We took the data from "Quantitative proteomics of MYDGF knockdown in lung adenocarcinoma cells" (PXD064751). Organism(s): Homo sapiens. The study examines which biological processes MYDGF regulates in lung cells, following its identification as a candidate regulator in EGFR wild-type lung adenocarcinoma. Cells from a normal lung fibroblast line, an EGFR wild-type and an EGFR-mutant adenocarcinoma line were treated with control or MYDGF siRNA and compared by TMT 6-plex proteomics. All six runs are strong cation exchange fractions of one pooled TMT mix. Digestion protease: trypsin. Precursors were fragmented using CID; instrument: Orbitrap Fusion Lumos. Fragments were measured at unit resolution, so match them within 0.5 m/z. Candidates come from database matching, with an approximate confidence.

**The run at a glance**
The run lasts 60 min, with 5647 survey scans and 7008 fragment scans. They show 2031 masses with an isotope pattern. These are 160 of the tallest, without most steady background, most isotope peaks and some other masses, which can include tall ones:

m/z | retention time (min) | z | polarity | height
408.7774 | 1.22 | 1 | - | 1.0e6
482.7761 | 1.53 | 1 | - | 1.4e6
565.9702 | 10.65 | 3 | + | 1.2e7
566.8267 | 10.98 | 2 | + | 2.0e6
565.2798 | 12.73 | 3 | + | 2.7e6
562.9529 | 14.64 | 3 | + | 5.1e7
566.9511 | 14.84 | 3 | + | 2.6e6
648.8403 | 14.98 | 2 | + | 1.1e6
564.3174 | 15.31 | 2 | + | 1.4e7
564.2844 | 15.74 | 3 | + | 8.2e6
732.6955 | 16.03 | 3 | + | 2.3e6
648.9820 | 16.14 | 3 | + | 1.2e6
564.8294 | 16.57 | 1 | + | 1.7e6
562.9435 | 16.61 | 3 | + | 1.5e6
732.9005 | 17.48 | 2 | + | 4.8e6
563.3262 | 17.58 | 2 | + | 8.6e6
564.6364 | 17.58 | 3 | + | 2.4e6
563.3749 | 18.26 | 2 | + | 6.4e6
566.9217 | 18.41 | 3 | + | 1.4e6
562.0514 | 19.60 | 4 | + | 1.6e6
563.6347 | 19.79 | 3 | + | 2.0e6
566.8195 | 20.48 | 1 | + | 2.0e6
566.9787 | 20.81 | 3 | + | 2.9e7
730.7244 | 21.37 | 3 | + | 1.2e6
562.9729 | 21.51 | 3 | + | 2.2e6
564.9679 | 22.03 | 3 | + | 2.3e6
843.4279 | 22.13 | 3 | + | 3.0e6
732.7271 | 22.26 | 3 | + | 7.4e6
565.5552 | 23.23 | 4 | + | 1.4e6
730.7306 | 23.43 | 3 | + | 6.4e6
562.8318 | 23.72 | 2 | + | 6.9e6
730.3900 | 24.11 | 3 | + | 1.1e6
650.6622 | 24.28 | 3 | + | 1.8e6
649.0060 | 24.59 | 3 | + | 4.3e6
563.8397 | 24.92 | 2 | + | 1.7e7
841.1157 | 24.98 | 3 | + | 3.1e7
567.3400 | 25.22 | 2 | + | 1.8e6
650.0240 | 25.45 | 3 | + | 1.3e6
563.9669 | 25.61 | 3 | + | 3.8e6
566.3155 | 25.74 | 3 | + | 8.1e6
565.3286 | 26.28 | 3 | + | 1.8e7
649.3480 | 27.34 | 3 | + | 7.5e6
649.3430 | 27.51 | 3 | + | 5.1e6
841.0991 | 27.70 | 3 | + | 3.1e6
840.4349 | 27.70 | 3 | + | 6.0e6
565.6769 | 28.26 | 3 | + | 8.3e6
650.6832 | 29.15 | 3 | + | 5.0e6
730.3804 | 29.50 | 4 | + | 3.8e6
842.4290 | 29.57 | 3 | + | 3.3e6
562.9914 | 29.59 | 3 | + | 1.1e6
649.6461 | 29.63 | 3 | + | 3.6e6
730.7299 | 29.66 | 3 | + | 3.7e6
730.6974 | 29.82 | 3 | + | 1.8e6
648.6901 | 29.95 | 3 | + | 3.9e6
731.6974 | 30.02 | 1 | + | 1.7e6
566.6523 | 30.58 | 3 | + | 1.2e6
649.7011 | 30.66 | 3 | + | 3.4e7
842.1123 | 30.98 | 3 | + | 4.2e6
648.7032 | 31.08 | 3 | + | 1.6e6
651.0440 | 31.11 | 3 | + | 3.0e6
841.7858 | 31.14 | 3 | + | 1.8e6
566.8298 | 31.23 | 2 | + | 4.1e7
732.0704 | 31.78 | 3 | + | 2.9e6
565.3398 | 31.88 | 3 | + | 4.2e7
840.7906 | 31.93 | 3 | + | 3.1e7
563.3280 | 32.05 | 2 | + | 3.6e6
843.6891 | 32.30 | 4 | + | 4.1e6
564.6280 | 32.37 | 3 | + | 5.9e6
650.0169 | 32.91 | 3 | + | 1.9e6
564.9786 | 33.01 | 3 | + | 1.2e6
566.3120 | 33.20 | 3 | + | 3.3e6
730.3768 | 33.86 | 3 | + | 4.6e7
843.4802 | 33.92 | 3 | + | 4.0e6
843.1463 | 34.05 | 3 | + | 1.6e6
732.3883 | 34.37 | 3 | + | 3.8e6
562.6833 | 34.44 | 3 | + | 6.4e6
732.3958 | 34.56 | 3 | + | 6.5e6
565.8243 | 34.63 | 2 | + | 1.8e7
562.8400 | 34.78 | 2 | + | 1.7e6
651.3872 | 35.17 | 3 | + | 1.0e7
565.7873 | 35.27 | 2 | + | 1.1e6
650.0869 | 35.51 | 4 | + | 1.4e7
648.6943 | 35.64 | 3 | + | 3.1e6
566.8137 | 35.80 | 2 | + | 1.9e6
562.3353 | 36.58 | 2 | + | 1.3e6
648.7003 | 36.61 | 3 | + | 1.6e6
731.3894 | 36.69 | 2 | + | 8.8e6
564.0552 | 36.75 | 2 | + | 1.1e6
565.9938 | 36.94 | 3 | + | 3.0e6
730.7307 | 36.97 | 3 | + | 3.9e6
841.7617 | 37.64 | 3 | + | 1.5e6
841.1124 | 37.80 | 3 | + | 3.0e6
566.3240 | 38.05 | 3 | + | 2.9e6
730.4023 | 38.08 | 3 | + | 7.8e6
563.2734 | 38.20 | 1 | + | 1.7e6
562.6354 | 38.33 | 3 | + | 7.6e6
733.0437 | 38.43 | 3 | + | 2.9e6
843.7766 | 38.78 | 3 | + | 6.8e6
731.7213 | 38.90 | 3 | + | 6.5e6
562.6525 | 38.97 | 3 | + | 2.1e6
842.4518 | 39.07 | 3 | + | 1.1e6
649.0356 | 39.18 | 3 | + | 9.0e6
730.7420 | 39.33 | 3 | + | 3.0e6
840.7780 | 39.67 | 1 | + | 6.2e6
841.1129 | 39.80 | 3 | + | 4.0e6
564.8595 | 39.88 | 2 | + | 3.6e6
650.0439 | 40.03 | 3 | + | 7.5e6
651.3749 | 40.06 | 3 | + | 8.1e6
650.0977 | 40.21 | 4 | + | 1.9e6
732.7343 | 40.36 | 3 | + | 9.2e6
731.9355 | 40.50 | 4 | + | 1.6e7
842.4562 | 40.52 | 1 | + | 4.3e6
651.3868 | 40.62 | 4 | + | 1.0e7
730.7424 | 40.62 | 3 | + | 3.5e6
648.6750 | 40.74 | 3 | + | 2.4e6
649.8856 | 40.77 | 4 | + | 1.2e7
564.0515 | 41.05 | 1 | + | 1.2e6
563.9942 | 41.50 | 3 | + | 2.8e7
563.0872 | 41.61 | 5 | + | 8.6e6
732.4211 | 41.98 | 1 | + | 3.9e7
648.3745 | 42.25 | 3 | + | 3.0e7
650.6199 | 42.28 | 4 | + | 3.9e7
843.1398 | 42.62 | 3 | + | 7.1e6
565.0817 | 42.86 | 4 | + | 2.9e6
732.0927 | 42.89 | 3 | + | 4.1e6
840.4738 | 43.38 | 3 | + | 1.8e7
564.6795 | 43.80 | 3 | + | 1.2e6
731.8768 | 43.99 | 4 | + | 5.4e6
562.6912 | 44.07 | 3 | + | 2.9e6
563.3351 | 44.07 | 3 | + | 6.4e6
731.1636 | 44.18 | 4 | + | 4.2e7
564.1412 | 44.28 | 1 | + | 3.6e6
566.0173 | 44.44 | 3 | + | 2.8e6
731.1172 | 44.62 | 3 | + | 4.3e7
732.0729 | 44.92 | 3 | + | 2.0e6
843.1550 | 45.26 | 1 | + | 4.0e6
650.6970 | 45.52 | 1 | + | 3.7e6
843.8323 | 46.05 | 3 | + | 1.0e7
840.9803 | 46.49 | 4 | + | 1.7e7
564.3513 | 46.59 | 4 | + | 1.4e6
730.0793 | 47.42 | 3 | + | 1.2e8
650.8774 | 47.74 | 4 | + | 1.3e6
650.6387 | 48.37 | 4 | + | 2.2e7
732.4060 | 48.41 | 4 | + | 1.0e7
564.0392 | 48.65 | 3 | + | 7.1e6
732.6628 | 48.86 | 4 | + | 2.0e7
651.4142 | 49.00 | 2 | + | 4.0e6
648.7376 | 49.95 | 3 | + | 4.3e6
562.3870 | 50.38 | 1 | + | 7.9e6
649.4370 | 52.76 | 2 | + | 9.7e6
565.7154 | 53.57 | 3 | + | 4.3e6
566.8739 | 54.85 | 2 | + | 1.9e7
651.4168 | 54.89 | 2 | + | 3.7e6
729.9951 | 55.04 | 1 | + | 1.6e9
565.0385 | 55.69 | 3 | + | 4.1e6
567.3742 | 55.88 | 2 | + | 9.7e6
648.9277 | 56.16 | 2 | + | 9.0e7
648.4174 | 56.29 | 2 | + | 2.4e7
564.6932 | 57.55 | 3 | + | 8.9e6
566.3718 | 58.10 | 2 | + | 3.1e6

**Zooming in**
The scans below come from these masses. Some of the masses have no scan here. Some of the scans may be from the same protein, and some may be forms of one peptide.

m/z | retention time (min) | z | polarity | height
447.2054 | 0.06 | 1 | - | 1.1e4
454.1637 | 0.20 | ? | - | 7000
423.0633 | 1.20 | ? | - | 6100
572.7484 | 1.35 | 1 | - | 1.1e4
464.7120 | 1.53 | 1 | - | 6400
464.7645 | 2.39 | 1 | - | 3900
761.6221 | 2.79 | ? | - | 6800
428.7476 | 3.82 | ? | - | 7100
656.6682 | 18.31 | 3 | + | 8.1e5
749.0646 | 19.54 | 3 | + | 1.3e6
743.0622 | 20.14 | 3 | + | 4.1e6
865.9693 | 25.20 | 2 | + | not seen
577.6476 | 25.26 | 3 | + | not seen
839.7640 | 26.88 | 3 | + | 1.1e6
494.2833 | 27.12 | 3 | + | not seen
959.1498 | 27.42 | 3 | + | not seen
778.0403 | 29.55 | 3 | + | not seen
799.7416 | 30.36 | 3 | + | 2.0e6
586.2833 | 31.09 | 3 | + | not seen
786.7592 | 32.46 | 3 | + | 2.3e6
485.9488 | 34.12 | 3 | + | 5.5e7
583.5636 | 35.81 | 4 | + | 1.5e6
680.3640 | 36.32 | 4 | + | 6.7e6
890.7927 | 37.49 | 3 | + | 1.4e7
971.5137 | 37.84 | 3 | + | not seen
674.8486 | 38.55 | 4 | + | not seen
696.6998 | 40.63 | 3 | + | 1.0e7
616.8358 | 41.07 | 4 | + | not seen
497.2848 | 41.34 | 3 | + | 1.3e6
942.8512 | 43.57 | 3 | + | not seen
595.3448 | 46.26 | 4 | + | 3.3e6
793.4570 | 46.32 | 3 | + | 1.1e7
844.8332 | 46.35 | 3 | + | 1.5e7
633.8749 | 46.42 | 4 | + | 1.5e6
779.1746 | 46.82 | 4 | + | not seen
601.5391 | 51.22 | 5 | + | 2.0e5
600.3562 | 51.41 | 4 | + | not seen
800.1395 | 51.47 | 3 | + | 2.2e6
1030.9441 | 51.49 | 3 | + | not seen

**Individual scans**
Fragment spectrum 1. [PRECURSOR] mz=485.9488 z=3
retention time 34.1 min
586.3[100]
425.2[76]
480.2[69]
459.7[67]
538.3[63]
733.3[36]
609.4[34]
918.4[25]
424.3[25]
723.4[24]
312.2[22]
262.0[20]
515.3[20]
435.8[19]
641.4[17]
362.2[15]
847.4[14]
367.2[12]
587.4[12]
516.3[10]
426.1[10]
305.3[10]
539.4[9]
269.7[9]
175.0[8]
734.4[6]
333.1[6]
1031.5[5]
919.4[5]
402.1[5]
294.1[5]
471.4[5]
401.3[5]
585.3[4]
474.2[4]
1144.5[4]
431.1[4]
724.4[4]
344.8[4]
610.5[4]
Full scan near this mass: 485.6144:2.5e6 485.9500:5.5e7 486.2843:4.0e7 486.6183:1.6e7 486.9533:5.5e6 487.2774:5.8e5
Proposed peptide: (tmt)-DGLAFNALIHR
Reliability: very strong
Other contenders: none in contention
From: Alpha-actinin-4 (ACTN4, O43707) (or a close relative)
What each peak is: y1 (175.0), y4²⁺ (269.7), y2-H2O (294.1), y5²⁺ (305.3), y2 (312.2), y6²⁺ (362.2), b5²⁺ (367.2), b2 (402.1), b6²⁺ (424.3), y3 (425.2), y3+i (426.1), y7²⁺ (435.8), b7²⁺ (459.7), y8²⁺ (471.4), precursor-H2O³⁺ (480.2), b3 (515.3), y4 (538.3), y4+i (539.4), b4 (586.3), b4+i (587.4), y5 (609.4), y5+i (610.5), b10²⁺ (641.4), y6 (723.4), y6+i (724.4), b5 (733.3), b5+i (734.4), b6 (847.4), b7 (918.4), b7+i (919.4), b8 (1031.5), b9 (1144.5)

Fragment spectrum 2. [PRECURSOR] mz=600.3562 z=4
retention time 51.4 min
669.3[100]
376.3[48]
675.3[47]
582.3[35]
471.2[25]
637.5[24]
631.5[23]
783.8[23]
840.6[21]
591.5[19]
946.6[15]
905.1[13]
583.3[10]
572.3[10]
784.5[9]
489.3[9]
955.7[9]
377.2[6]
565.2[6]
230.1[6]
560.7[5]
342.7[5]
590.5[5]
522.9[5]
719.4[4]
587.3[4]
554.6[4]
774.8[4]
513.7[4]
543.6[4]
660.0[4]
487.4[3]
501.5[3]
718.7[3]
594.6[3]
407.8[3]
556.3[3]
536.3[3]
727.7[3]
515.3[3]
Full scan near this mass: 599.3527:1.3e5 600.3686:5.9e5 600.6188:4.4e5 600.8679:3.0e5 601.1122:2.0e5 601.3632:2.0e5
Proposed peptide: (tmt)-AAQTTIETAIHSLIETLK(tmt)
Reliability: strong
Other contenders: none in contention
From: Protein furry homolog-like (FRYL, O94915)
What each peak is: y1 (376.3), y1+i (377.2), y2-H2O (471.2), y2 (489.3), y3-H2O (572.3), y3 (590.5), b13²⁺ or y12-H2O²⁺ (783.8), b14²⁺ (840.6), b15²⁺ (905.1), b16-H2O²⁺ (946.6), b16²⁺ (955.7)

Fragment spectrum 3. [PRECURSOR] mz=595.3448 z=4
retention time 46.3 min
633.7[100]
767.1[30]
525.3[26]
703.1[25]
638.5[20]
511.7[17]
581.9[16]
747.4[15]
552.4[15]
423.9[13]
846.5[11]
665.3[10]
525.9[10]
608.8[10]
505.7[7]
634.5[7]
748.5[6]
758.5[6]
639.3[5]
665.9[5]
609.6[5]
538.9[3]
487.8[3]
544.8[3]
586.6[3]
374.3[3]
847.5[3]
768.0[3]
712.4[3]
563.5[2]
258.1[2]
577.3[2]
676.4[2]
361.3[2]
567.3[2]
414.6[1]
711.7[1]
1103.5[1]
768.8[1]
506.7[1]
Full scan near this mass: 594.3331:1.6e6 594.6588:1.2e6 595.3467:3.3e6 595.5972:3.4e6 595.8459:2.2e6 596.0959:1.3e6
Proposed peptide: (tmt)-LFADAVQELLPQYK(tmt)ER
Reliability: strong
Other contenders: none in contention
From: DNA replication licensing factor MCM7 (MCM7, P33993)
What each peak is: b6²⁺ (423.9), y10³⁺ (511.7), y6²⁺ (525.3), y11³⁺ (544.8), b8²⁺ (552.4), y7²⁺ (581.9), b9²⁺ (608.8), y8²⁺ (638.5), b10²⁺ (665.3), b4 (676.4), y9²⁺ (703.1), b5 (747.4), b5+i (748.5), y10²⁺ (767.1), b6 (846.5), b6+i (847.5), b8 (1103.5)

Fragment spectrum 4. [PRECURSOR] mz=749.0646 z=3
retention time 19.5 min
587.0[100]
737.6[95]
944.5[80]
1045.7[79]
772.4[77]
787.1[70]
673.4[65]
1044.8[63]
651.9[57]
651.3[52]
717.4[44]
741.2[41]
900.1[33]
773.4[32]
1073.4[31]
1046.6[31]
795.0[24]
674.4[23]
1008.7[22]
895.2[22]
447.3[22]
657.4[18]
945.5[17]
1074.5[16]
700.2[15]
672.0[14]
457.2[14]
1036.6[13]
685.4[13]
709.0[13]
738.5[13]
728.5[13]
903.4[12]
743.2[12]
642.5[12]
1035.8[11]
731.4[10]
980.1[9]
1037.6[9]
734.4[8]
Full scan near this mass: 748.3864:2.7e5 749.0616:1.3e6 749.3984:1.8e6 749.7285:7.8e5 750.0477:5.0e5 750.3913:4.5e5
Proposed peptide: (tmt)-GAVAEDGDELRTEPEAK(tmt)
Reliability: very strong
Other contenders: none in contention
From: DNA repair nuclease/redox regulator APEX1 (APEX1, P27695)
What each peak is: y2 (447.3), b3 (457.2), y8²⁺ (587.0), y9-H2O²⁺ (642.5), y9²⁺ (651.3), b5 (657.4), b11²⁺ (672.0), y4 (673.4), y4+i (674.4), y10²⁺ (709.0), y11-H2O²⁺ (728.5), y11²⁺ (737.6), precursor-H2O³⁺ (743.2), b6 (772.4), b6+i (773.4), b13²⁺ (787.1), y12²⁺ (795.0), y14²⁺ (895.2), b15²⁺ (900.1), y6 (903.4), y15²⁺ or b8 (944.5), y16²⁺ (980.1), b9 (1073.4), b9+i (1074.5)

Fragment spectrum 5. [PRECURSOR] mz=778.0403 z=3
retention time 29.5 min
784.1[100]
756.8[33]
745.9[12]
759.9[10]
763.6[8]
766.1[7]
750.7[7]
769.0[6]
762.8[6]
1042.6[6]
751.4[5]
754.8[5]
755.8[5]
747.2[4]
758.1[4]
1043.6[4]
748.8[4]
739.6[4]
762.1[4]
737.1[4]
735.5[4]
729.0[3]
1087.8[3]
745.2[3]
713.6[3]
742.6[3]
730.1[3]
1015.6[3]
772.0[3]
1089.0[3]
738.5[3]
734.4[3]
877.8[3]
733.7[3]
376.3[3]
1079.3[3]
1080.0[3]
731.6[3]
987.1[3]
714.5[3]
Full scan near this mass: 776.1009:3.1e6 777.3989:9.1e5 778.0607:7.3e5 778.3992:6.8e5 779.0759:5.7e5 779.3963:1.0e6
Proposed peptide: (tmt)-TLNASDVLSAM(ox)EEM(ox)EFQR
Reliability: weak
Other contenders: none in contention
From: DNA polymerase epsilon subunit 3 (POLE3, Q9NRF9), if the peptide is right
What each peak is: b12²⁺ (739.6)

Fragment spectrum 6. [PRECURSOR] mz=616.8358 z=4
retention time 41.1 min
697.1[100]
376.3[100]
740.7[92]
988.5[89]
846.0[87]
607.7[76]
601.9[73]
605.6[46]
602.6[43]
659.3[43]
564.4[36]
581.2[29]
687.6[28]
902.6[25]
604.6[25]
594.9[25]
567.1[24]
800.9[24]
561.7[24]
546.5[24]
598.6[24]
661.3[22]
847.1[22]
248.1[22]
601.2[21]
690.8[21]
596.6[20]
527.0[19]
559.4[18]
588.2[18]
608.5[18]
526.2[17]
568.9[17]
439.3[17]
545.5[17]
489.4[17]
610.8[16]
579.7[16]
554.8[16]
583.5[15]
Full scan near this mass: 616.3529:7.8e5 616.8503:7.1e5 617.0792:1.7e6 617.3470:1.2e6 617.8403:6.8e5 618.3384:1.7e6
Proposed peptide: (tmt)-AEM(ox)DEVERFQPLLDGLK(tmt)
Reliability: strong
Other contenders: none in contention
From: Protein diaphanous homolog 1 (DIAPH1, O60610)
What each peak is: y1 (376.3), y2 (489.4), y3 (546.5), y4 (661.3), b10²⁺ (740.7), b12²⁺ (846.0), b13²⁺ (902.6), b15²⁺ (988.5)

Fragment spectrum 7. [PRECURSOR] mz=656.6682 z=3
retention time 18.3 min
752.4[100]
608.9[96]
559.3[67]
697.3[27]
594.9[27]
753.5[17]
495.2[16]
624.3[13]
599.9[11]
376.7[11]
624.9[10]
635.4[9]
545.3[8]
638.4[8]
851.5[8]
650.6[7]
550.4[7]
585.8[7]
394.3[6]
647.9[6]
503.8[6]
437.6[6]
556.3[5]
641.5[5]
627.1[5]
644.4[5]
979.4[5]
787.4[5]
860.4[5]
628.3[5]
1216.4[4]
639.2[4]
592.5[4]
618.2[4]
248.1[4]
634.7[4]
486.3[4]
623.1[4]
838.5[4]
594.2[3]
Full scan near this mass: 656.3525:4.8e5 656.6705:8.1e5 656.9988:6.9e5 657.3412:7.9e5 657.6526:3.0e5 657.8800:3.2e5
Proposed peptide: (tmt)-M(diox)QEHSDQVPVGNIPR
Reliability: strong
Other contenders: none in contention
From: DNA replication licensing factor MCM7 (MCM7, P33993)
What each peak is: y7²⁺ (376.7), b4²⁺ (394.3), b5²⁺ (437.6), b6²⁺ (495.2), b7-H2O²⁺ (550.4), y5 (556.3), b7²⁺ (559.3), b8-H2O²⁺ (599.9), b8²⁺ (608.9), y6-NH3 (638.4), y6-NH3+i (639.2), y7 (752.4), y7+i (753.5), b4 (787.4), y8 (851.5), y9 (979.4), b8 (1216.4)

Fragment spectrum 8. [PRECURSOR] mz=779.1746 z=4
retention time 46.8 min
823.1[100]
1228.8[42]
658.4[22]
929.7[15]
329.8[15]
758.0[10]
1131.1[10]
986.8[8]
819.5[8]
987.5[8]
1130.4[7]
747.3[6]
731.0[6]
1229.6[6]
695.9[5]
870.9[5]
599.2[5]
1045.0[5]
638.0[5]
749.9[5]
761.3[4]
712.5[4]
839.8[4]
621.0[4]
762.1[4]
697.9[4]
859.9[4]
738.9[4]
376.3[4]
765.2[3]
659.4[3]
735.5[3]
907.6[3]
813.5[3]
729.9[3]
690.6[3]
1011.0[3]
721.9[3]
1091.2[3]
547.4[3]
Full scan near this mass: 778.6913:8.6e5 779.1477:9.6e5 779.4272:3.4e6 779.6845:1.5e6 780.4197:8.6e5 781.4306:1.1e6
Proposed peptide: (tmt)-IDM(ox)NLTDLLGELQRDPWPVTQGK(tmt)
Reliability: strong
Other contenders: none in contention
From: Protein transport protein Sec23B (SEC23B, Q15437)
What each peak is: y1 (376.3), b11²⁺ (731.0), b14²⁺ (929.7), y17²⁺ (1091.2)

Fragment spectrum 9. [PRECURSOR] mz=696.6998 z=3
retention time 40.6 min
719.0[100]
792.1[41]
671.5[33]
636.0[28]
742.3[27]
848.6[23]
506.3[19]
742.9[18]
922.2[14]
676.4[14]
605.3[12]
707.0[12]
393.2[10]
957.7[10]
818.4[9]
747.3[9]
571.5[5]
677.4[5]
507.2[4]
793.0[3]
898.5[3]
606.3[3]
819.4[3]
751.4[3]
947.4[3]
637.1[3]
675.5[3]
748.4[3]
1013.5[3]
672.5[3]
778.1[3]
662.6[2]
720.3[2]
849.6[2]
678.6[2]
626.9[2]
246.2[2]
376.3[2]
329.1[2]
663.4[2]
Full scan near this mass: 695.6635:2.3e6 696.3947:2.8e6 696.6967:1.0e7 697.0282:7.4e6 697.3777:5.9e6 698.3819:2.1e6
Proposed peptide: (tmt)-HIEAAFDQEAAAVLM(ox)AR
Reliability: very strong
Other contenders: none in contention
From: Protein transport protein Sec23B (SEC23B, Q15437)
What each peak is: y2 (246.2), y3 (393.2), y4 (506.3), b8²⁺ (571.5), y5 (605.3), y5+i (606.3), b9-H2O²⁺ (626.9), b9²⁺ (636.0), b10²⁺ (671.5), y6 (676.4), y6+i (677.4), b11²⁺ (707.0), b12²⁺ (742.3), y7 (747.3), y7+i (748.4), b5 (751.4), b13²⁺ (792.1), y8 (818.4), y8+i (819.4), b14²⁺ (848.6), b6 (898.5), b15²⁺ (922.2), y9 (947.4), b16²⁺ (957.7), b7 (1013.5)

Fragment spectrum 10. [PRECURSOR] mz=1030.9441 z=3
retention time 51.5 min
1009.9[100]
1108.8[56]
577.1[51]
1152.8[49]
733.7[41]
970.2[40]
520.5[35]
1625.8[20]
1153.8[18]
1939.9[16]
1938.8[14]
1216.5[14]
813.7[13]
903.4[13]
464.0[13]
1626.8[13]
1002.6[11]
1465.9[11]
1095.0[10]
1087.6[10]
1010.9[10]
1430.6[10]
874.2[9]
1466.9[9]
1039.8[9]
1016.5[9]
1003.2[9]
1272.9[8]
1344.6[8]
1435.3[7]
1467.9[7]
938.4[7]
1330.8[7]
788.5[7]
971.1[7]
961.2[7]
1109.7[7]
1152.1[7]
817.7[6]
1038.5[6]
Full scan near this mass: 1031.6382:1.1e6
Proposed peptide: (tmt)-K(tmt)LLLLIPTDPAIQEALDQLDSLGR
Reliability: very strong
Other contenders: none in contention
From: Ubiquitin carboxyl-terminal hydrolase 24 (USP24, Q9UPU5)
What each peak is: b4²⁺ (464.0), b5²⁺ (520.5), b6²⁺ (577.1), b9²⁺ (733.7), y7 (788.5), y15²⁺ or b3 (813.7), b11²⁺ (817.7), b12²⁺ (874.2), y8 (903.4), b13²⁺ (938.4), y18²⁺ (970.2), b14²⁺ (1002.6), y9 (1016.5), b15²⁺ (1038.5), b5 (1039.8), y10 (1087.6), b16²⁺ (1095.0), b17²⁺ (1152.1), b6 (1152.8), b6+i (1153.8), y11 (1216.5), b19²⁺ (1272.9), y12 (1344.6), b22²⁺ (1430.6), b9 (1465.9), b9+i (1466.9), y15 (1625.8), y15+i (1626.8), y18 (1938.8), y18+i (1939.9)

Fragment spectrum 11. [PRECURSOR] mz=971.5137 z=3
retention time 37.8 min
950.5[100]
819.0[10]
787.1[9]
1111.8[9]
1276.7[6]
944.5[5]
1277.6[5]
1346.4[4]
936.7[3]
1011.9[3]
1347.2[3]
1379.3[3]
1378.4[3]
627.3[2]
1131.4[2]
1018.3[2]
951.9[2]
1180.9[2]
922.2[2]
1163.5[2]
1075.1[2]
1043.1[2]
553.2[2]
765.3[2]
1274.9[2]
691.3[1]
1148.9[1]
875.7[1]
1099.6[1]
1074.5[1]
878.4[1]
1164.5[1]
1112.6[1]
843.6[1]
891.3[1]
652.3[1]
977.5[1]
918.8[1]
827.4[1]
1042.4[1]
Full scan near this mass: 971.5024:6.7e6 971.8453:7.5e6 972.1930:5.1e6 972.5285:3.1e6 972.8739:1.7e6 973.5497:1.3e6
Proposed peptide: (tmt)-AM(ox)QDAEVSK(tmt)SDIGEVILVGGM(diox)TR
Reliability: very weak
Other contenders: none in contention
From: Stress-70 protein, mitochondrial (HSPA9, P38646), if the peptide is right
What each peak is: b11²⁺ (819.0), y17²⁺ (1011.9), b15²⁺ (1018.3), y19²⁺ (1111.8), b17²⁺ (1131.4), y11 (1163.5), y11+i (1164.5), b18²⁺ (1180.9), y12 (1276.7), y12+i (1277.6)

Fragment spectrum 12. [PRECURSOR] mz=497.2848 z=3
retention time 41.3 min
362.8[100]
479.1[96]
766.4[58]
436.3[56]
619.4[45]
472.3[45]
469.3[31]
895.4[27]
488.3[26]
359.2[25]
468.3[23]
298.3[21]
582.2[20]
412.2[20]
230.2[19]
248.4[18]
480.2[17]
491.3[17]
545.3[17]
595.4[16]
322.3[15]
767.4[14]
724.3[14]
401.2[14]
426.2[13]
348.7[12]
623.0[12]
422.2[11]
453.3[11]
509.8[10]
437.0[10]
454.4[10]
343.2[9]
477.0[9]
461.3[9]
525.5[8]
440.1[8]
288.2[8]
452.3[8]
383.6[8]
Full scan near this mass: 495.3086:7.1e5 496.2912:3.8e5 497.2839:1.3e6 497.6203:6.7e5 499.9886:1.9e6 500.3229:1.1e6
Proposed peptide: (tmt)-EHVEFFALLR
Reliability: very strong
Other contenders: none in contention
From: Phospholipid-transporting ATPase ABCA1 (ABCA1, O95477)
What each peak is: y2 (288.2), b3²⁺ (298.3), b1 (359.2), b4²⁺ (362.8), y6²⁺ (383.6), y3 (401.2), b5²⁺ (436.3), a2 (468.3), y4 (472.3), precursor-H2O³⁺ (491.3), b6²⁺ (509.8), b7²⁺ (545.3), b3 (595.4), y5 (619.4), b4 (724.3), y6 (766.4), y6+i (767.4), y7 (895.4)

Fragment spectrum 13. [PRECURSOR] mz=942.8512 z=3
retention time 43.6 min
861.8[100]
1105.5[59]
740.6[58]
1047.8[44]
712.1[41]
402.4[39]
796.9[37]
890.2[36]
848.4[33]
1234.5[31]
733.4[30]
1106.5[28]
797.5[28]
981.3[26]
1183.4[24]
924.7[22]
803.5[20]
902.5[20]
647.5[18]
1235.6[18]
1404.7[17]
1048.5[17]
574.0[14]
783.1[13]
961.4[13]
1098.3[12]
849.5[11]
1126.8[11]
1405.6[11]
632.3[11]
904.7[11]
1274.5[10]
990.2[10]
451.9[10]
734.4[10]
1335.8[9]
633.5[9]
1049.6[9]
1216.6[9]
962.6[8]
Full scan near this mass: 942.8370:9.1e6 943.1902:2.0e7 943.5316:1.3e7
Proposed peptide: (tmt)-TK(tmt)DVPFFEGLEGSIDTGITVSR
Reliability: very strong
Other contenders: none in contention
From: A-kinase anchor protein 12 (AKAP12, Q02952)
What each peak is: b3²⁺ (402.4), b4²⁺ (451.9), b6²⁺ (574.0), y6 (632.3), b7²⁺ (647.5), b8²⁺ (712.1), y7 (733.4), y7+i (734.4), b9²⁺ (740.6), b10²⁺ (796.9), b3 (803.5), y8 (848.4), y8+i (849.5), b11²⁺ (861.8), b12²⁺ (890.2), b4 (902.5), y9 (961.4), b14²⁺ (990.2), b15²⁺ (1047.8), y10 (1048.5), y10+i (1049.6), b16²⁺ (1098.3), y11 (1105.5), y11+i (1106.5), b17²⁺ (1126.8), b18²⁺ (1183.4), y12-H2O (1216.6), y12 (1234.5), y12+i (1235.6), y14 (1404.7), y14+i (1405.6)

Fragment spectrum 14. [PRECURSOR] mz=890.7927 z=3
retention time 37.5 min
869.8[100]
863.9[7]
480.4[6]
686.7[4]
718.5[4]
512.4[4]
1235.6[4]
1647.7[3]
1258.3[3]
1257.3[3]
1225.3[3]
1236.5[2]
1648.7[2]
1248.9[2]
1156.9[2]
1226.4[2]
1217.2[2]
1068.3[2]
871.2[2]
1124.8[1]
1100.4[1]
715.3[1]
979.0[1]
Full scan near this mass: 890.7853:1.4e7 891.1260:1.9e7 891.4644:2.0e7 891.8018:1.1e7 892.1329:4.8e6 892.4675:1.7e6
Proposed peptide: (tmt)-ELGGESNFGDALLDAGESM(ox)K(tmt)R
Reliability: strong
Other contenders: none in contention
From: Endophilin-A2 (SH3GL1, Q99961)
What each peak is: y7²⁺ (512.4), b5 (715.3), y11²⁺ (718.5), y14-NH3²⁺ (869.8), b10 (1235.6), b10+i (1236.5), b20²⁺ (1248.9), b14 (1647.7), b14+i (1648.7)

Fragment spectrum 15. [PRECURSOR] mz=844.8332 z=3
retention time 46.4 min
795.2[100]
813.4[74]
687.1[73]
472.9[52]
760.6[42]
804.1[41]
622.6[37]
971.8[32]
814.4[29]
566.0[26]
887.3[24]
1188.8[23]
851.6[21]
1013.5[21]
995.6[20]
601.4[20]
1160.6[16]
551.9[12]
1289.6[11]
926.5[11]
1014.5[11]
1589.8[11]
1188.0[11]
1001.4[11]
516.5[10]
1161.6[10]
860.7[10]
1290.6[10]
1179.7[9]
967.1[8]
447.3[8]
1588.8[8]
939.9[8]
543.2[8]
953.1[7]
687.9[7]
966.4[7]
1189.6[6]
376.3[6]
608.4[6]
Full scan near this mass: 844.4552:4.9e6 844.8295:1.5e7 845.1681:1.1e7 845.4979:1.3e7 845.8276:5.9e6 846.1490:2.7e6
Proposed peptide: (tmt)-EK(tmt)LDSVIEFSIPDSLLIR
Reliability: very strong
Other contenders: none in contention
From: Adenylate kinase 2, mitochondrial (AK2, P54819)
What each peak is: b4²⁺ (472.9), b5²⁺ (516.5), b6²⁺ (566.0), y5 (601.4), b7²⁺ (622.6), b8²⁺ (687.1), b9²⁺ (760.6), y14²⁺ (795.2), b10²⁺ (804.1), y7 (813.4), y7+i (814.4), b11-H2O²⁺ (851.6), b11²⁺ (860.7), y8 (926.5), b13²⁺ (966.4), b14-H2O²⁺ or b14-NH3²⁺ (1001.4), y9 or b5-H2O (1013.5), y10 (1160.6), y10+i (1161.6), b17²⁺ (1179.7), y11 (1289.6), y11+i (1290.6), y14 (1588.8), b10-NH3 (1589.8)

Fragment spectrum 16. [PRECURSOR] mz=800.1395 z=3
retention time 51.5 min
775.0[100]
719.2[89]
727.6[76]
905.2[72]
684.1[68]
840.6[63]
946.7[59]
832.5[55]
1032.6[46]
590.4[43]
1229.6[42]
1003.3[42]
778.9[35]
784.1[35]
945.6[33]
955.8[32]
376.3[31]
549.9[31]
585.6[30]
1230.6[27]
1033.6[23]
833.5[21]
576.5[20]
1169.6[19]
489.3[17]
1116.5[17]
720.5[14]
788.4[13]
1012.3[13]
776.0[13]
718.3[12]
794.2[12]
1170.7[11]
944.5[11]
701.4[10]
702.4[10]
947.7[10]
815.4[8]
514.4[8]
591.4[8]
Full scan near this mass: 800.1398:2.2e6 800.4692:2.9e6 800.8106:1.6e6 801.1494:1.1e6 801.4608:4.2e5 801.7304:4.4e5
Same neutral mass as scan 2, in a different charge state and at about the same time. Shared peaks include scan 2's b14²⁺, b15²⁺, b16²⁺, y1, y2 and y3.
Proposed peptide: (tmt)-AAQTTIETAIHSLIETLK(tmt)
Reliability: very strong
Other contenders: none in contention
From: Protein furry homolog-like (FRYL, O94915)
What each peak is: y1 (376.3), y2 (489.3), b9-H2O²⁺ (549.9), y8²⁺ (585.6), y3 (590.4), y3+i (591.4), b11²⁺ (684.1), y4-H2O (701.4), b12-H2O²⁺ (718.3), b12²⁺ or y11²⁺ (727.6), b13-H2O²⁺ (775.0), b13²⁺ (784.1), precursor-H2O³⁺ (794.2), b6 (815.4), y5 (832.5), y5+i (833.5), b14²⁺ (840.6), b15²⁺ (905.2), b7 (944.5), y6 (945.6), b16-H2O²⁺ (946.7), b16²⁺ (955.8), b17²⁺ (1012.3), y7 (1032.6), y7+i (1033.6), b9 (1116.5), y8 (1169.6), y8+i (1170.7), b10 (1229.6), b10+i (1230.6)

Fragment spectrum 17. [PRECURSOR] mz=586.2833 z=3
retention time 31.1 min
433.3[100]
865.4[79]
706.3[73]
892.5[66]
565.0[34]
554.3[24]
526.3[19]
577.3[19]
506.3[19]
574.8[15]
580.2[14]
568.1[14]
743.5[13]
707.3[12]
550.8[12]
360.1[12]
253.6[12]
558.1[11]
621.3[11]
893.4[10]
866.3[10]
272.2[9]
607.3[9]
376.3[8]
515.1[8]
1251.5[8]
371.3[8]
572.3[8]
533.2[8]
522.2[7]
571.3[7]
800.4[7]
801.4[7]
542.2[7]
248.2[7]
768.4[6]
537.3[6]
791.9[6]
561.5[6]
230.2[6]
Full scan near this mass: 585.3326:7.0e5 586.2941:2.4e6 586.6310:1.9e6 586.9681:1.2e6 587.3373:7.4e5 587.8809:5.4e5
Proposed peptide: (tmt)-FDDVWPM(ox)DPHPR
Reliability: very strong
Other contenders: none in contention
From: HCLS1-associated protein X-1 (HAX1, O00165)
What each peak is: y4²⁺ (253.6), y2 (272.2), y7²⁺ (433.3), y4 (506.3), y8²⁺ (526.3), precursor-H2O³⁺ (580.2), b3 (607.3), y5 (621.3), b4 (706.3), b4+i (707.3), b10²⁺ (743.5), y6 (768.4), b11²⁺ (791.9), y7 (865.4), y7+i (866.3), b5 (892.5), b5+i (893.4), b8 (1251.5)

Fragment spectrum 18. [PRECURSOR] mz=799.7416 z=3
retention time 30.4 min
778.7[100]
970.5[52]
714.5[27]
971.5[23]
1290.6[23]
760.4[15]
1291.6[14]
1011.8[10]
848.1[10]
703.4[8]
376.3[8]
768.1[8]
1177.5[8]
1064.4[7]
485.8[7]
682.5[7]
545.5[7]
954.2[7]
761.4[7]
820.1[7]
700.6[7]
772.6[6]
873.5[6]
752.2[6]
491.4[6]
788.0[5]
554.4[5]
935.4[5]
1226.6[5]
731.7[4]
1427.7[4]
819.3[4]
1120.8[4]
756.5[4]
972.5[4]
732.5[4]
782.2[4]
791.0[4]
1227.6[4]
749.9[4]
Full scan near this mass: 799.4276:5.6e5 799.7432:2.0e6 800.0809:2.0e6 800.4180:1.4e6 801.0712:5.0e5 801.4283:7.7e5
Proposed peptide: (tmt)-EM(ox)QADDELLHPLGPDDK(tmt)
Reliability: very strong
Other contenders: none in contention
From: Serine/threonine-protein kinase RIO2 (RIOK2, Q9BVS4)
What each peak is: y1 (376.3), y7²⁺ (485.8), y2 (491.4), y8²⁺ (554.4), y4 (703.4), b10²⁺ (714.5), y5 (760.4), y5+i (761.4), b13²⁺ (848.1), y6 (873.5), b6 (935.4), b15²⁺ (954.2), y7 (970.5), y7+i (971.5), b16²⁺ (1011.8), b7 (1064.4), b8 (1177.5), b9 (1290.6), b9+i (1291.6), b10 (1427.7)

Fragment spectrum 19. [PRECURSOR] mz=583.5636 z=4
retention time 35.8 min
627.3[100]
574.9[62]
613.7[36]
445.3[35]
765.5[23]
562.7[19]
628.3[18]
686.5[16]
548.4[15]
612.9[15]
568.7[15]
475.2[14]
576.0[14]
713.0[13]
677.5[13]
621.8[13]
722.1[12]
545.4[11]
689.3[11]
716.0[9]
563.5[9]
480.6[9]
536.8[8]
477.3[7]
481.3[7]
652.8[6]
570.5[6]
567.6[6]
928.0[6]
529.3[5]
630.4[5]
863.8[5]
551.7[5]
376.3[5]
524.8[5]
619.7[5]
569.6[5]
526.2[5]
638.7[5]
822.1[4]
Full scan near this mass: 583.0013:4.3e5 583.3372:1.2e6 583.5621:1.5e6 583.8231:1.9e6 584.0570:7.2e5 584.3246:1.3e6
Proposed peptide: (tmt)-VEAVNM(ox)AEGIIHDTETK(tmt)
Reliability: very strong
Other contenders: none in contention
From: Stress-70 protein, mitochondrial (HSPA9, P38646)
What each peak is: y1 (376.3), b6²⁺ (445.3), y2 (477.3), b3 (529.3), b8²⁺ (545.4), y13³⁺ (568.7), y9-H2O²⁺ (612.9), b10²⁺ (630.4), y10²⁺ (686.5), y4-H2O (689.3), y11-H2O²⁺ (713.0), y11²⁺ (722.1), b14²⁺ (863.8), b15²⁺ (928.0)

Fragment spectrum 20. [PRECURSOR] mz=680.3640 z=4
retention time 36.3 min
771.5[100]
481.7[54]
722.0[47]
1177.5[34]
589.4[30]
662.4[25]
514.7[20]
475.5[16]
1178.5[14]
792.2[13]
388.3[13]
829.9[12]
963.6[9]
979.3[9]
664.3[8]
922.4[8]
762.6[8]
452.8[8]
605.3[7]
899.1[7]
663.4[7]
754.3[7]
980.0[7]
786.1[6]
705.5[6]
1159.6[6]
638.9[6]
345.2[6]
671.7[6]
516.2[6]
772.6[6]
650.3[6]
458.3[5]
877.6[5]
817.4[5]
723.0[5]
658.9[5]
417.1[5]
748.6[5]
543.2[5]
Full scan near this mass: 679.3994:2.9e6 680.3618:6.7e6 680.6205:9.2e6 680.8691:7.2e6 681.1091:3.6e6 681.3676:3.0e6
Proposed peptide: (tmt)-SVM(ox)TEEYK(tmt)VPDGM(ox)VGFIIGR
Reliability: very strong
Other contenders: none in contention
From: Far upstream element-binding protein 1 (FUBP1, Q96AE4)
What each peak is: y3 (345.2), a2 (388.3), y4 (458.3), y11²⁺ (589.4), y5 (605.3), y12²⁺ (638.9), y6 (662.4), y6+i (663.4), b4 (664.3), b8²⁺ (722.0), b9²⁺ (771.5), y13²⁺ (817.4), b11²⁺ (877.6), y14²⁺ (899.1), b6 (922.4), y15²⁺ (963.6), b13²⁺ (979.3), y11-H2O (1159.6), y11 (1177.5), y11+i (1178.5)

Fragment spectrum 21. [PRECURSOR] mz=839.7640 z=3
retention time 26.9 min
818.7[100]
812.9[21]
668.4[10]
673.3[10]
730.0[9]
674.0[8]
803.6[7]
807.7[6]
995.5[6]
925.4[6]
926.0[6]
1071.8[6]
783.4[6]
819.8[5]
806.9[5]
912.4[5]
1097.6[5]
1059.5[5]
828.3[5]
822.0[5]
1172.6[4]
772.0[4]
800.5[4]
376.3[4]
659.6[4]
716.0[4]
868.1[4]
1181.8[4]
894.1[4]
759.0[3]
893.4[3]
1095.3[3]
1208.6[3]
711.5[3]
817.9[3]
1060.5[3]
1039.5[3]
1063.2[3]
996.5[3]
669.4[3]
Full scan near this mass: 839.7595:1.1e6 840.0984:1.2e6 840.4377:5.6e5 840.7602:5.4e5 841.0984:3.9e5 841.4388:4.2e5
Proposed peptide: (tmt)-VLAVNQENE(-h2o)HLM(ox)EDYEK(tmt)
Reliability: moderate
Other contenders: (tmt)-VLAVNQE(-h2o)NEHLM(ox)EDYEK(tmt), very weak
The fragments leave the site open.
From: Alpha-actinin-4 (ACTN4, O43707)
What each peak is under the best match: y1 (376.3), y3 (668.4), y3+i (669.4), b10²⁺ (673.3), b11²⁺ (730.0), y4 (783.4), b12²⁺ (803.6), b13²⁺ (868.1), y5 (912.4), b14²⁺ (925.4), y6 (1059.5), y6+i (1060.5), b8 (1097.6), y7 (1172.6), b9 (1208.6)

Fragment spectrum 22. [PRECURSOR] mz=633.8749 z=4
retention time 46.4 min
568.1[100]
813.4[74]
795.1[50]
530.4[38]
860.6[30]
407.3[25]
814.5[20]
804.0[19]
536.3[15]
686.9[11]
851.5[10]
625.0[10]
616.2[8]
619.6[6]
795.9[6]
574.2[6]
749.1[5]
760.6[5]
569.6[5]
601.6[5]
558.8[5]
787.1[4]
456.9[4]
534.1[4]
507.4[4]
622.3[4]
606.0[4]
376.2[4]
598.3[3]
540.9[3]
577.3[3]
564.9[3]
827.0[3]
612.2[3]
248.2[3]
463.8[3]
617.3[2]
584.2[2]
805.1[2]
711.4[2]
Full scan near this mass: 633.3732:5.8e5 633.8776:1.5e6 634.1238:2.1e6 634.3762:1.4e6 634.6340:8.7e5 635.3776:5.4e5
The same neutral mass as scan 15, in a different charge state and at about the same time. Recurring here: that scan's b8²⁺, b9²⁺, b10²⁺, b11²⁺, y5, y7 and y14²⁺.
Proposed peptide: (tmt)-EK(tmt)LDSVIEFSIPDSLLIR
Reliability: strong
Other contenders: none in contention
From: Adenylate kinase 2, mitochondrial (AK2, P54819)
What each peak is: y7²⁺ (407.3), y5 (601.6), b8²⁺ (686.9), b9²⁺ (760.6), y14²⁺ (795.1), b10²⁺ (804.0), y7 (813.4), y7+i (814.5), b11-H2O²⁺ (851.5), b11²⁺ (860.6)

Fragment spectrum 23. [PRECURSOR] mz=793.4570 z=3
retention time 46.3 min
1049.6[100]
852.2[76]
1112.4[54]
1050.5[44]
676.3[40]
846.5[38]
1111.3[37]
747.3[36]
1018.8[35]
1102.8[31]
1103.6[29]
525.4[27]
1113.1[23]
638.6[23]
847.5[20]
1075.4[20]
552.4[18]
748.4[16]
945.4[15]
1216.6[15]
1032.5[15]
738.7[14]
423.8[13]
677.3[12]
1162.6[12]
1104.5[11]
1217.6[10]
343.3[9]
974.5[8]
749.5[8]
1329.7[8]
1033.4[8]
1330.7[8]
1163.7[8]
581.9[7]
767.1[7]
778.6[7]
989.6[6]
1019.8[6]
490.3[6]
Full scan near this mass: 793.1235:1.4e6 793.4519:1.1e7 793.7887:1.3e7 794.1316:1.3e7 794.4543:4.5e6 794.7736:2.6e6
Same neutral mass as scan 3, in a different charge state and at about the same time. The peaks in common include that scan's b5, b6, b6²⁺, b8²⁺, y6²⁺, y7²⁺, y8²⁺ and y10²⁺.
Proposed peptide: (tmt)-LFADAVQELLPQYK(tmt)ER
Reliability: very strong
Other contenders: none in contention
From: DNA replication licensing factor MCM7 (MCM7, P33993)
What each peak is: b1 (343.3), b6²⁺ (423.8), b2 (490.3), y6²⁺ (525.4), b8²⁺ (552.4), y7²⁺ (581.9), y8²⁺ (638.6), b4 (676.3), b4+i (677.3), b5 (747.3), b5+i (748.4), y10²⁺ (767.1), b6 (846.5), b6+i (847.5), y12²⁺ (852.2), y14²⁺ (945.4), b7 (974.5), y15²⁺ (1018.8), y6-NH3 (1032.5), y6-NH3+i (1033.4), y6 (1049.6), y6+i (1050.5), b15²⁺ (1102.8), y7 (1162.6), y7+i (1163.7), b9 (1216.6), b9+i (1217.6), b10 (1329.7), b10+i (1330.7)

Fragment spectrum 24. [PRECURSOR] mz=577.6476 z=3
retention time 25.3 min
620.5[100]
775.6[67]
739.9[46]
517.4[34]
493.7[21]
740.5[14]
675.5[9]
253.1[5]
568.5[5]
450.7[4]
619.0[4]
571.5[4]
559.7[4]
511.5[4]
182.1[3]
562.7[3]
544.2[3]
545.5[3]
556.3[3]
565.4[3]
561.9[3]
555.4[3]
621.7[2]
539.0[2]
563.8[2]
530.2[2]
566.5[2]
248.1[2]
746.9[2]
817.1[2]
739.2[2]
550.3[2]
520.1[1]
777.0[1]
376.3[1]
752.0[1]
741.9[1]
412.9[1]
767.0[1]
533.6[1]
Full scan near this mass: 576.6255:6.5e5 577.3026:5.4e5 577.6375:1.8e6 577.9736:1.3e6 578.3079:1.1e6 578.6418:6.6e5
Proposed peptide: (tmt)-K(tmt)LM(ox)M(ox)NQLEAY
Reliability: strong
Other contenders: none in contention
From: Mitochondrial ornithine transporter 1 (SLC25A15, Q9Y619)
What each peak is: y1 (182.1), y2 (253.1), b6²⁺ (619.0), b7²⁺ (675.5), b8²⁺ (739.9), b9²⁺ (775.6)

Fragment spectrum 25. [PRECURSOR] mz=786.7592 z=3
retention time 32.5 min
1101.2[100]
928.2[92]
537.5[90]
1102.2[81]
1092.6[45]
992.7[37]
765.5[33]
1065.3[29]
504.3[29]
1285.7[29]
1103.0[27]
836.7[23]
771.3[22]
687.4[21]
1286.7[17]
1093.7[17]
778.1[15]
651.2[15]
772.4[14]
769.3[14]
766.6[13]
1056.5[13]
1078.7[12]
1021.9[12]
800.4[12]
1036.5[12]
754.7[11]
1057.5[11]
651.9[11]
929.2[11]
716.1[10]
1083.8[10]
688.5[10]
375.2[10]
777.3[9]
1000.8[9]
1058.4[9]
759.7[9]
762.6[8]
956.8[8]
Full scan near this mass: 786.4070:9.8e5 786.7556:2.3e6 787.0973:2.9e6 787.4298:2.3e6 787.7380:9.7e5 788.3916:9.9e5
Proposed peptide: (tmt)-SIQEIQELDK(tmt)D(-h2o)DESLR
Reliability: weak
Other contenders: (tmt)-SIQEIQELDK(tmt)DD(-h2o)ESLR, weak
The fragments leave the site open.
From: Rho GDP-dissociation inhibitor 1 (ARHGDIA, P52565)
What each peak is under the best match: y3 (375.2), y4 (504.3), y7²⁺ (537.5), b4 (687.4), b4+i (688.5), y10²⁺ (716.1), b5 (800.4), y12²⁺ (836.7), b12²⁺ (928.2), b13²⁺ (992.7), y15²⁺ (1021.9), b14²⁺ (1036.5), y7-NH3 (1056.5), b15²⁺ (1092.6), b9 (1285.7), b9+i (1286.7)

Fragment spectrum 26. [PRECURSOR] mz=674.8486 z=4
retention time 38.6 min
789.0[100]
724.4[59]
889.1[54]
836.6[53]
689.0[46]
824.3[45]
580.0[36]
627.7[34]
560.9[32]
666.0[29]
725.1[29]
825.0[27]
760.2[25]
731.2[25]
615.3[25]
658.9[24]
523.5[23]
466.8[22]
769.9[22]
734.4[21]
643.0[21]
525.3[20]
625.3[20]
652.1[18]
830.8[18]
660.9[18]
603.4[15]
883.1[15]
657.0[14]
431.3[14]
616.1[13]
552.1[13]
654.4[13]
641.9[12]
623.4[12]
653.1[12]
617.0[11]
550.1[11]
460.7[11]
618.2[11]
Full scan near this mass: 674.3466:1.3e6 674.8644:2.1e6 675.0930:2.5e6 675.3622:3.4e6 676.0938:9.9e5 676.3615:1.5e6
Proposed peptide: (ac)-M(ox)DNSGK(tmt)EAEAM(ox)ALLAEAERK(tmt)
Reliability: very strong
Other contenders: none in contention
From: Alpha-soluble NSF attachment protein (NAPA, P54920)
What each peak is: b6²⁺ (460.7), y7²⁺ (523.5), b7²⁺ (525.3), b8²⁺ (560.9), y8²⁺ (580.0), b9²⁺ (625.3), b10²⁺ (660.9), y10²⁺ (689.0), y11²⁺ (724.4), b11²⁺ (734.4), b12²⁺ (769.9), y12²⁺ (789.0), y13²⁺ (824.3), y19³⁺ (836.6), b14²⁺ (883.1), y14²⁺ (889.1)

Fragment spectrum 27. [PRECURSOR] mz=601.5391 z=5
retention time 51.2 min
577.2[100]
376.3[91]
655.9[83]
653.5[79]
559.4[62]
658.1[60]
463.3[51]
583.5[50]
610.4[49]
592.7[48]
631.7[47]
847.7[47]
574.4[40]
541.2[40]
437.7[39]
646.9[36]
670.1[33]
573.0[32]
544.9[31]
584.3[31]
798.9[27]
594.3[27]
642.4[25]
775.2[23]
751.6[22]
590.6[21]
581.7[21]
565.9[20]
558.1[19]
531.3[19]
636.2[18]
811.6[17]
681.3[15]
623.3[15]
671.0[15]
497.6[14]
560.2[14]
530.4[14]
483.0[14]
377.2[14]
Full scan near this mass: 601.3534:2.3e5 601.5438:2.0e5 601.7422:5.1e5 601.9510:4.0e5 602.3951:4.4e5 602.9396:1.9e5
Proposed peptide: (tmt)-GIHSAIDASQTPDVVFASILAAFSK(tmt)
Reliability: strong
Other contenders: none in contention
From: Adenylate kinase 2, mitochondrial (AK2, P54819)
What each peak is: y1 (376.3), y1+i (377.2), y2 (463.3), b9²⁺ (541.2), y3 (610.4), y10²⁺ (642.4), b11²⁺ (655.9), y4 (681.3), y13²⁺ (798.9), b14²⁺ (811.6), y14²⁺ (847.7)

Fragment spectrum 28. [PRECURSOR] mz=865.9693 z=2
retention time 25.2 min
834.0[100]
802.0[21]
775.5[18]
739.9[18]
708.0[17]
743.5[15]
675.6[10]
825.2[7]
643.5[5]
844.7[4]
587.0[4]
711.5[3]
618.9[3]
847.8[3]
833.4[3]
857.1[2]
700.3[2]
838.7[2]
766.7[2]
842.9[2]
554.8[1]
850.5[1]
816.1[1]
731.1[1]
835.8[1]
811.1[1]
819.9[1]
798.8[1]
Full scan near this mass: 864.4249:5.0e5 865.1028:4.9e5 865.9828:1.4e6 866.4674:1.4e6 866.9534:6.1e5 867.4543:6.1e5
Proposed peptide: (tmt)-K(tmt)LM(ox)M(ox)NQLEAY
Reliability: very strong
Other contenders: none in contention
From: Mitochondrial ornithine transporter 1 (SLC25A15, Q9Y619)
What each peak is: b2 (700.3), b8²⁺ (739.9), b9²⁺ (775.5)

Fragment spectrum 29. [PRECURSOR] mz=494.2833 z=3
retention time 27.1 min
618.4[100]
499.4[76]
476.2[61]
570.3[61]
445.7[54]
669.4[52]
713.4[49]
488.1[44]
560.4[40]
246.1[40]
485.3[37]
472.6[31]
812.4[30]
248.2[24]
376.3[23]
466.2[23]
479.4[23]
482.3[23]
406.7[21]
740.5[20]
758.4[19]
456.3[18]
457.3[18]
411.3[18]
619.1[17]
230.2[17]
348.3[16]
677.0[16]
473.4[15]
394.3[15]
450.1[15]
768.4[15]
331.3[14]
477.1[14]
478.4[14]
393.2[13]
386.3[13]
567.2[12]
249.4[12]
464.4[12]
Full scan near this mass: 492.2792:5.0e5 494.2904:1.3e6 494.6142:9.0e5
Proposed peptide: (tmt)-DQPVELLNPAR
Reliability: strong
Other contenders: none in contention
From: Histone deacetylase 4 (HDAC4, P56524)
What each peak is: y2 (246.1), y7²⁺ (406.7), y8²⁺ or b6²⁺ (456.3), y4 (457.3), y5 or b3 (570.3), b9²⁺ (618.4), b4 (669.4), y7 (812.4)

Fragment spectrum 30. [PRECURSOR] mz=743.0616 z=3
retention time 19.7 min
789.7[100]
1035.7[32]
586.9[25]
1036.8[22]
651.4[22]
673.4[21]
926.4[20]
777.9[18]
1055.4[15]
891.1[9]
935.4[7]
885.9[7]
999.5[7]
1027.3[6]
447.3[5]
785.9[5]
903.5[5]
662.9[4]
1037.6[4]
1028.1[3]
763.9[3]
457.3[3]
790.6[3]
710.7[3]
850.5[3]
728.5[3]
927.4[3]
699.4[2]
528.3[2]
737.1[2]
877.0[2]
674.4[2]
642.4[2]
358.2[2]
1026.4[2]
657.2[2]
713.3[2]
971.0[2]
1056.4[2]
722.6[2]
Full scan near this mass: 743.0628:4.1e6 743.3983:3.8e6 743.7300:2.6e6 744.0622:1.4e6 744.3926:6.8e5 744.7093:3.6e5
Against scan 4, this peptide measures about 18.01 Da lighter. The peaks in common include scan 4's b3, y2, y4, y6, y8²⁺ and y9²⁺. Moved by the same mass, divided by the ion's charge: that scan's b9 to 1055.4, b11²⁺ to 662.9, b13²⁺ to 777.9, b15²⁺ to 891.1, y11²⁺ to 728.5.
Proposed peptide: (tmt)-GAVAEDGD(-h2o)ELRTEPEAK(tmt)
Reliability: weak
Other contenders: (tmt)-GAVAEDGDE(-h2o)LRTEPEAK(tmt), very weak; (tmt)-GAVAED(-h2o)GDELRTEPEAK(tmt), very weak
The fragments leave the site open.
From: DNA repair nuclease/redox regulator APEX1 (APEX1, P27695)
What each peak is under the best match: b2 (358.2), y2 (447.3), b3 (457.3), y8²⁺ (586.9), y9²⁺ (651.4), b11²⁺ (662.9), y4 (673.4), y4+i (674.4), y11²⁺ (728.5), b13²⁺ (777.9), y12²⁺ (785.9), y13²⁺ (850.5), y14-H2O²⁺ (877.0), y14²⁺ (885.9), b15²⁺ (891.1), y6 (903.5), b8 (926.4), b8+i (927.4), y15²⁺ (935.4), b9 (1055.4), b9+i (1056.4)

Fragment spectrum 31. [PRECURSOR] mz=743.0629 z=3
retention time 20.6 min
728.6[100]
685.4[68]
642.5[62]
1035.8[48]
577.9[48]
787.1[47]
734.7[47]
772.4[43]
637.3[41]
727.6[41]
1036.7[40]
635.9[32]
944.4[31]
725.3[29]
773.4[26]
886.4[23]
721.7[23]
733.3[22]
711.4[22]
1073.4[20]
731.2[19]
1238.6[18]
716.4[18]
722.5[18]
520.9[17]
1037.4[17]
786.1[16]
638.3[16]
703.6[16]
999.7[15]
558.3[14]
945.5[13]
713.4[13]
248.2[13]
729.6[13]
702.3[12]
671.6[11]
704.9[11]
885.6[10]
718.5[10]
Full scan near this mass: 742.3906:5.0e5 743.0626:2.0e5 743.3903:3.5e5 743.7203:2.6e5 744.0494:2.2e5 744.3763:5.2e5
Compared with scan 4, this peptide measures about 18.01 Da lighter. The peaks in common include that scan's b6, b9, b11²⁺ and b13²⁺. Moved by the same mass, divided by the ion's charge: scan 4's y6 to 885.6, y8²⁺ to 577.9, y9²⁺ to 642.5, y11²⁺ to 728.6, y12²⁺ to 786.1.
Proposed peptide: (tmt)-GAVAEDGDELRTEPE(-h2o)AK(tmt)
Reliability: strong
Other contenders: none in contention
From: DNA repair nuclease/redox regulator APEX1 (APEX1, P27695)
What each peak is: y3 (558.3), y8²⁺ (577.9), y9²⁺ (642.5), b11²⁺ (671.6), b12-H2O²⁺ (713.4), y11²⁺ (728.6), b6 (772.4), b6+i (773.4), y12²⁺ (786.1), b13²⁺ (787.1), y6 (885.6), y14²⁺ (886.4), b8 (944.4), b8+i (945.5), b9 (1073.4)

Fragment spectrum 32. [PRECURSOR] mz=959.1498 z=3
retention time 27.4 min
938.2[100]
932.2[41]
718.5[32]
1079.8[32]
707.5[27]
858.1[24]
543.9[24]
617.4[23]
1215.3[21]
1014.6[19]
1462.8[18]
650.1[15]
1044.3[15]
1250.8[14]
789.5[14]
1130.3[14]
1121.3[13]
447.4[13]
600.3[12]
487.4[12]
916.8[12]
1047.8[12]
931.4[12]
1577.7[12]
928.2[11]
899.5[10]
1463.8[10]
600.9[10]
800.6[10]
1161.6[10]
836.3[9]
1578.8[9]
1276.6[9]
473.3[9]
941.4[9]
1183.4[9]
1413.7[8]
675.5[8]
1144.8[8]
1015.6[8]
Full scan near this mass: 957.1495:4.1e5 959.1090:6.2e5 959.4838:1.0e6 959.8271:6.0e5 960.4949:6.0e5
Proposed peptide: (tmt)-GADDTM(ox)HILVDGEDM(ox)GPAATGIAK(tmt)
Reliability: very strong
Other contenders: none in contention
From: Neuralized-like protein 4 (NEURL4, Q96JN8)
What each peak is: y2 (447.4), b3 (473.3), b7²⁺ (487.4), b8²⁺ (543.9), b9²⁺ (600.3), y4 (617.4), b10²⁺ (650.1), b11²⁺ (707.5), y5 (718.5), y6 or y14²⁺ (789.5), b13²⁺ (800.6), b6 (836.3), b14²⁺ (858.1), b15²⁺ (931.4), y9 (1014.6), y9+i (1015.6), b18²⁺ (1044.3), b19²⁺ (1079.8), b20-H2O²⁺ (1121.3), b20²⁺ (1130.3), y20²⁺ (1144.8), y10 (1161.6), b22²⁺ (1215.3), b23²⁺ or y22-H2O²⁺ (1250.8), y11 (1276.6), b11 (1413.7), y13 (1462.8), y13+i (1463.8), y14 (1577.7), y14+i (1578.8)

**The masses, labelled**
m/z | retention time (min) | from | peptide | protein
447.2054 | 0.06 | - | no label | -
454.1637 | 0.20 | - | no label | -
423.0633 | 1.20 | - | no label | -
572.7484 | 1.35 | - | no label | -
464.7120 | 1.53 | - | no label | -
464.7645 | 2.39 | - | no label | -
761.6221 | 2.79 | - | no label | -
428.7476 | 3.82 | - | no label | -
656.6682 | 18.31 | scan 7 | (tmt)-M(diox)QEHSDQVPVGNIPR | MCM7
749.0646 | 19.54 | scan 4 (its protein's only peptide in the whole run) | (tmt)-GAVAEDGDELRTEPEAK(tmt) | APEX1 (rests on one peptide)
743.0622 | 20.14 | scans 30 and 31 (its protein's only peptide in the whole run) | (tmt)-GAVAEDGDELRTEPE(-h2o)AK(tmt) | APEX1 (rests on one peptide)
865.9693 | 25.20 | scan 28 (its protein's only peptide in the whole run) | (tmt)-K(tmt)LM(ox)M(ox)NQLEAY | SLC25A15 (rests on one peptide)
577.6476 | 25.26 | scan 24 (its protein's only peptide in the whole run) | (tmt)-K(tmt)LM(ox)M(ox)NQLEAY | SLC25A15 (rests on one peptide)
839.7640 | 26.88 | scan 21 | (tmt)-VLAVNQENE(-h2o)HLM(ox)EDYEK(tmt) (site uncertain) | ACTN4
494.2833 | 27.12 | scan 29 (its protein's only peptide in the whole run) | (tmt)-DQPVELLNPAR | HDAC4 (rests on one peptide)
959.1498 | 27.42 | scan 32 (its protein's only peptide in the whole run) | (tmt)-GADDTM(ox)HILVDGEDM(ox)GPAATGIAK(tmt) | NEURL4 (rests on one peptide)
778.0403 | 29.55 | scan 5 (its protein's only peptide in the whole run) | (tmt)-TLNASDVLSAM(ox)EEM(ox)EFQR (uncertain) | POLE3, if the peptide is right (rests on one peptide)
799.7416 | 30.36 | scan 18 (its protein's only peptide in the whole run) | (tmt)-EM(ox)QADDELLHPLGPDDK(tmt) | RIOK2 (rests on one peptide)
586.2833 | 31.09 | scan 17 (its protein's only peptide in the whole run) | (tmt)-FDDVWPM(ox)DPHPR | HAX1 (rests on one peptide)
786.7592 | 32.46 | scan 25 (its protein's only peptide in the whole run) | (tmt)-SIQEIQELDK(tmt)D(-h2o)DESLR (site uncertain) | ARHGDIA (rests on one peptide)
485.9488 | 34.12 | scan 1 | (tmt)-DGLAFNALIHR | ACTN4 (or a close relative)
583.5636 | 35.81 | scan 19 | (tmt)-VEAVNM(ox)AEGIIHDTETK(tmt) | HSPA9
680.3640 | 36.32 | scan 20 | (tmt)-SVM(ox)TEEYK(tmt)VPDGM(ox)VGFIIGR | FUBP1
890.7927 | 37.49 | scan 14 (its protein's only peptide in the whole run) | (tmt)-ELGGESNFGDALLDAGESM(ox)K(tmt)R | SH3GL1 (rests on one peptide)
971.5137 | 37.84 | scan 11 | (tmt)-AM(ox)QDAEVSK(tmt)SDIGEVILVGGM(diox)TR (only a guess) | HSPA9, if the peptide is right
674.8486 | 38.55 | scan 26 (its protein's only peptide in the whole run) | (ac)-M(ox)DNSGK(tmt)EAEAM(ox)ALLAEAERK(tmt) | NAPA (rests on one peptide)
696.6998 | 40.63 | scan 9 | (tmt)-HIEAAFDQEAAAVLM(ox)AR | SEC23B
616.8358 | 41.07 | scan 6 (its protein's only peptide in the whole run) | (tmt)-AEM(ox)DEVERFQPLLDGLK(tmt) | DIAPH1 (rests on one peptide)
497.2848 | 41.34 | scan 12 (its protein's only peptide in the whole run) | (tmt)-EHVEFFALLR | ABCA1 (rests on one peptide)
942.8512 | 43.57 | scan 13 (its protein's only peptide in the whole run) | (tmt)-TK(tmt)DVPFFEGLEGSIDTGITVSR | AKAP12 (rests on one peptide)
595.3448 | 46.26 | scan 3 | (tmt)-LFADAVQELLPQYK(tmt)ER | MCM7
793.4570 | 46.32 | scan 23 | (tmt)-LFADAVQELLPQYK(tmt)ER | MCM7
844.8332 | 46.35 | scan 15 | (tmt)-EK(tmt)LDSVIEFSIPDSLLIR | AK2
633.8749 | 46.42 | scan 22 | (tmt)-EK(tmt)LDSVIEFSIPDSLLIR | AK2
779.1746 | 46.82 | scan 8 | (tmt)-IDM(ox)NLTDLLGELQRDPWPVTQGK(tmt) | SEC23B
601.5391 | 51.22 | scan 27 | (tmt)-GIHSAIDASQTPDVVFASILAAFSK(tmt) | AK2
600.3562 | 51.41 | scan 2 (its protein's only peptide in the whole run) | (tmt)-AAQTTIETAIHSLIETLK(tmt) | FRYL (rests on one peptide)
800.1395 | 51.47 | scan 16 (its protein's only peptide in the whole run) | (tmt)-AAQTTIETAIHSLIETLK(tmt) | FRYL (rests on one peptide)
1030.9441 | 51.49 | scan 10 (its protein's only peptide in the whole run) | (tmt)-K(tmt)LLLLIPTDPAIQEALDQLDSLGR | USP24 (rests on one peptide)

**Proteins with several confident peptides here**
- Scans 1 and 21: 2 peptides of Alpha-actinin-4 (ACTN4, O43707). These scans cover residues 194-204 and 284-300 of its 911 residues. 1 of the peptides could also come from a close relative.
- Scans 3, 7 and 23: 2 peptides of DNA replication licensing factor MCM7 (MCM7, P33993). These scans cover residues 76-91 and 237-251 of its 719 residues.
- Scans 8 and 9: 2 peptides of Protein transport protein Sec23B (SEC23B, Q15437). These scans cover residues 238-260 and 514-530 of its 767 residues.
- Scans 15, 22 and 27: 2 peptides of Adenylate kinase 2, mitochondrial (AK2, P54819). These scans cover residues 120-137 and 205-229 of its 239 residues.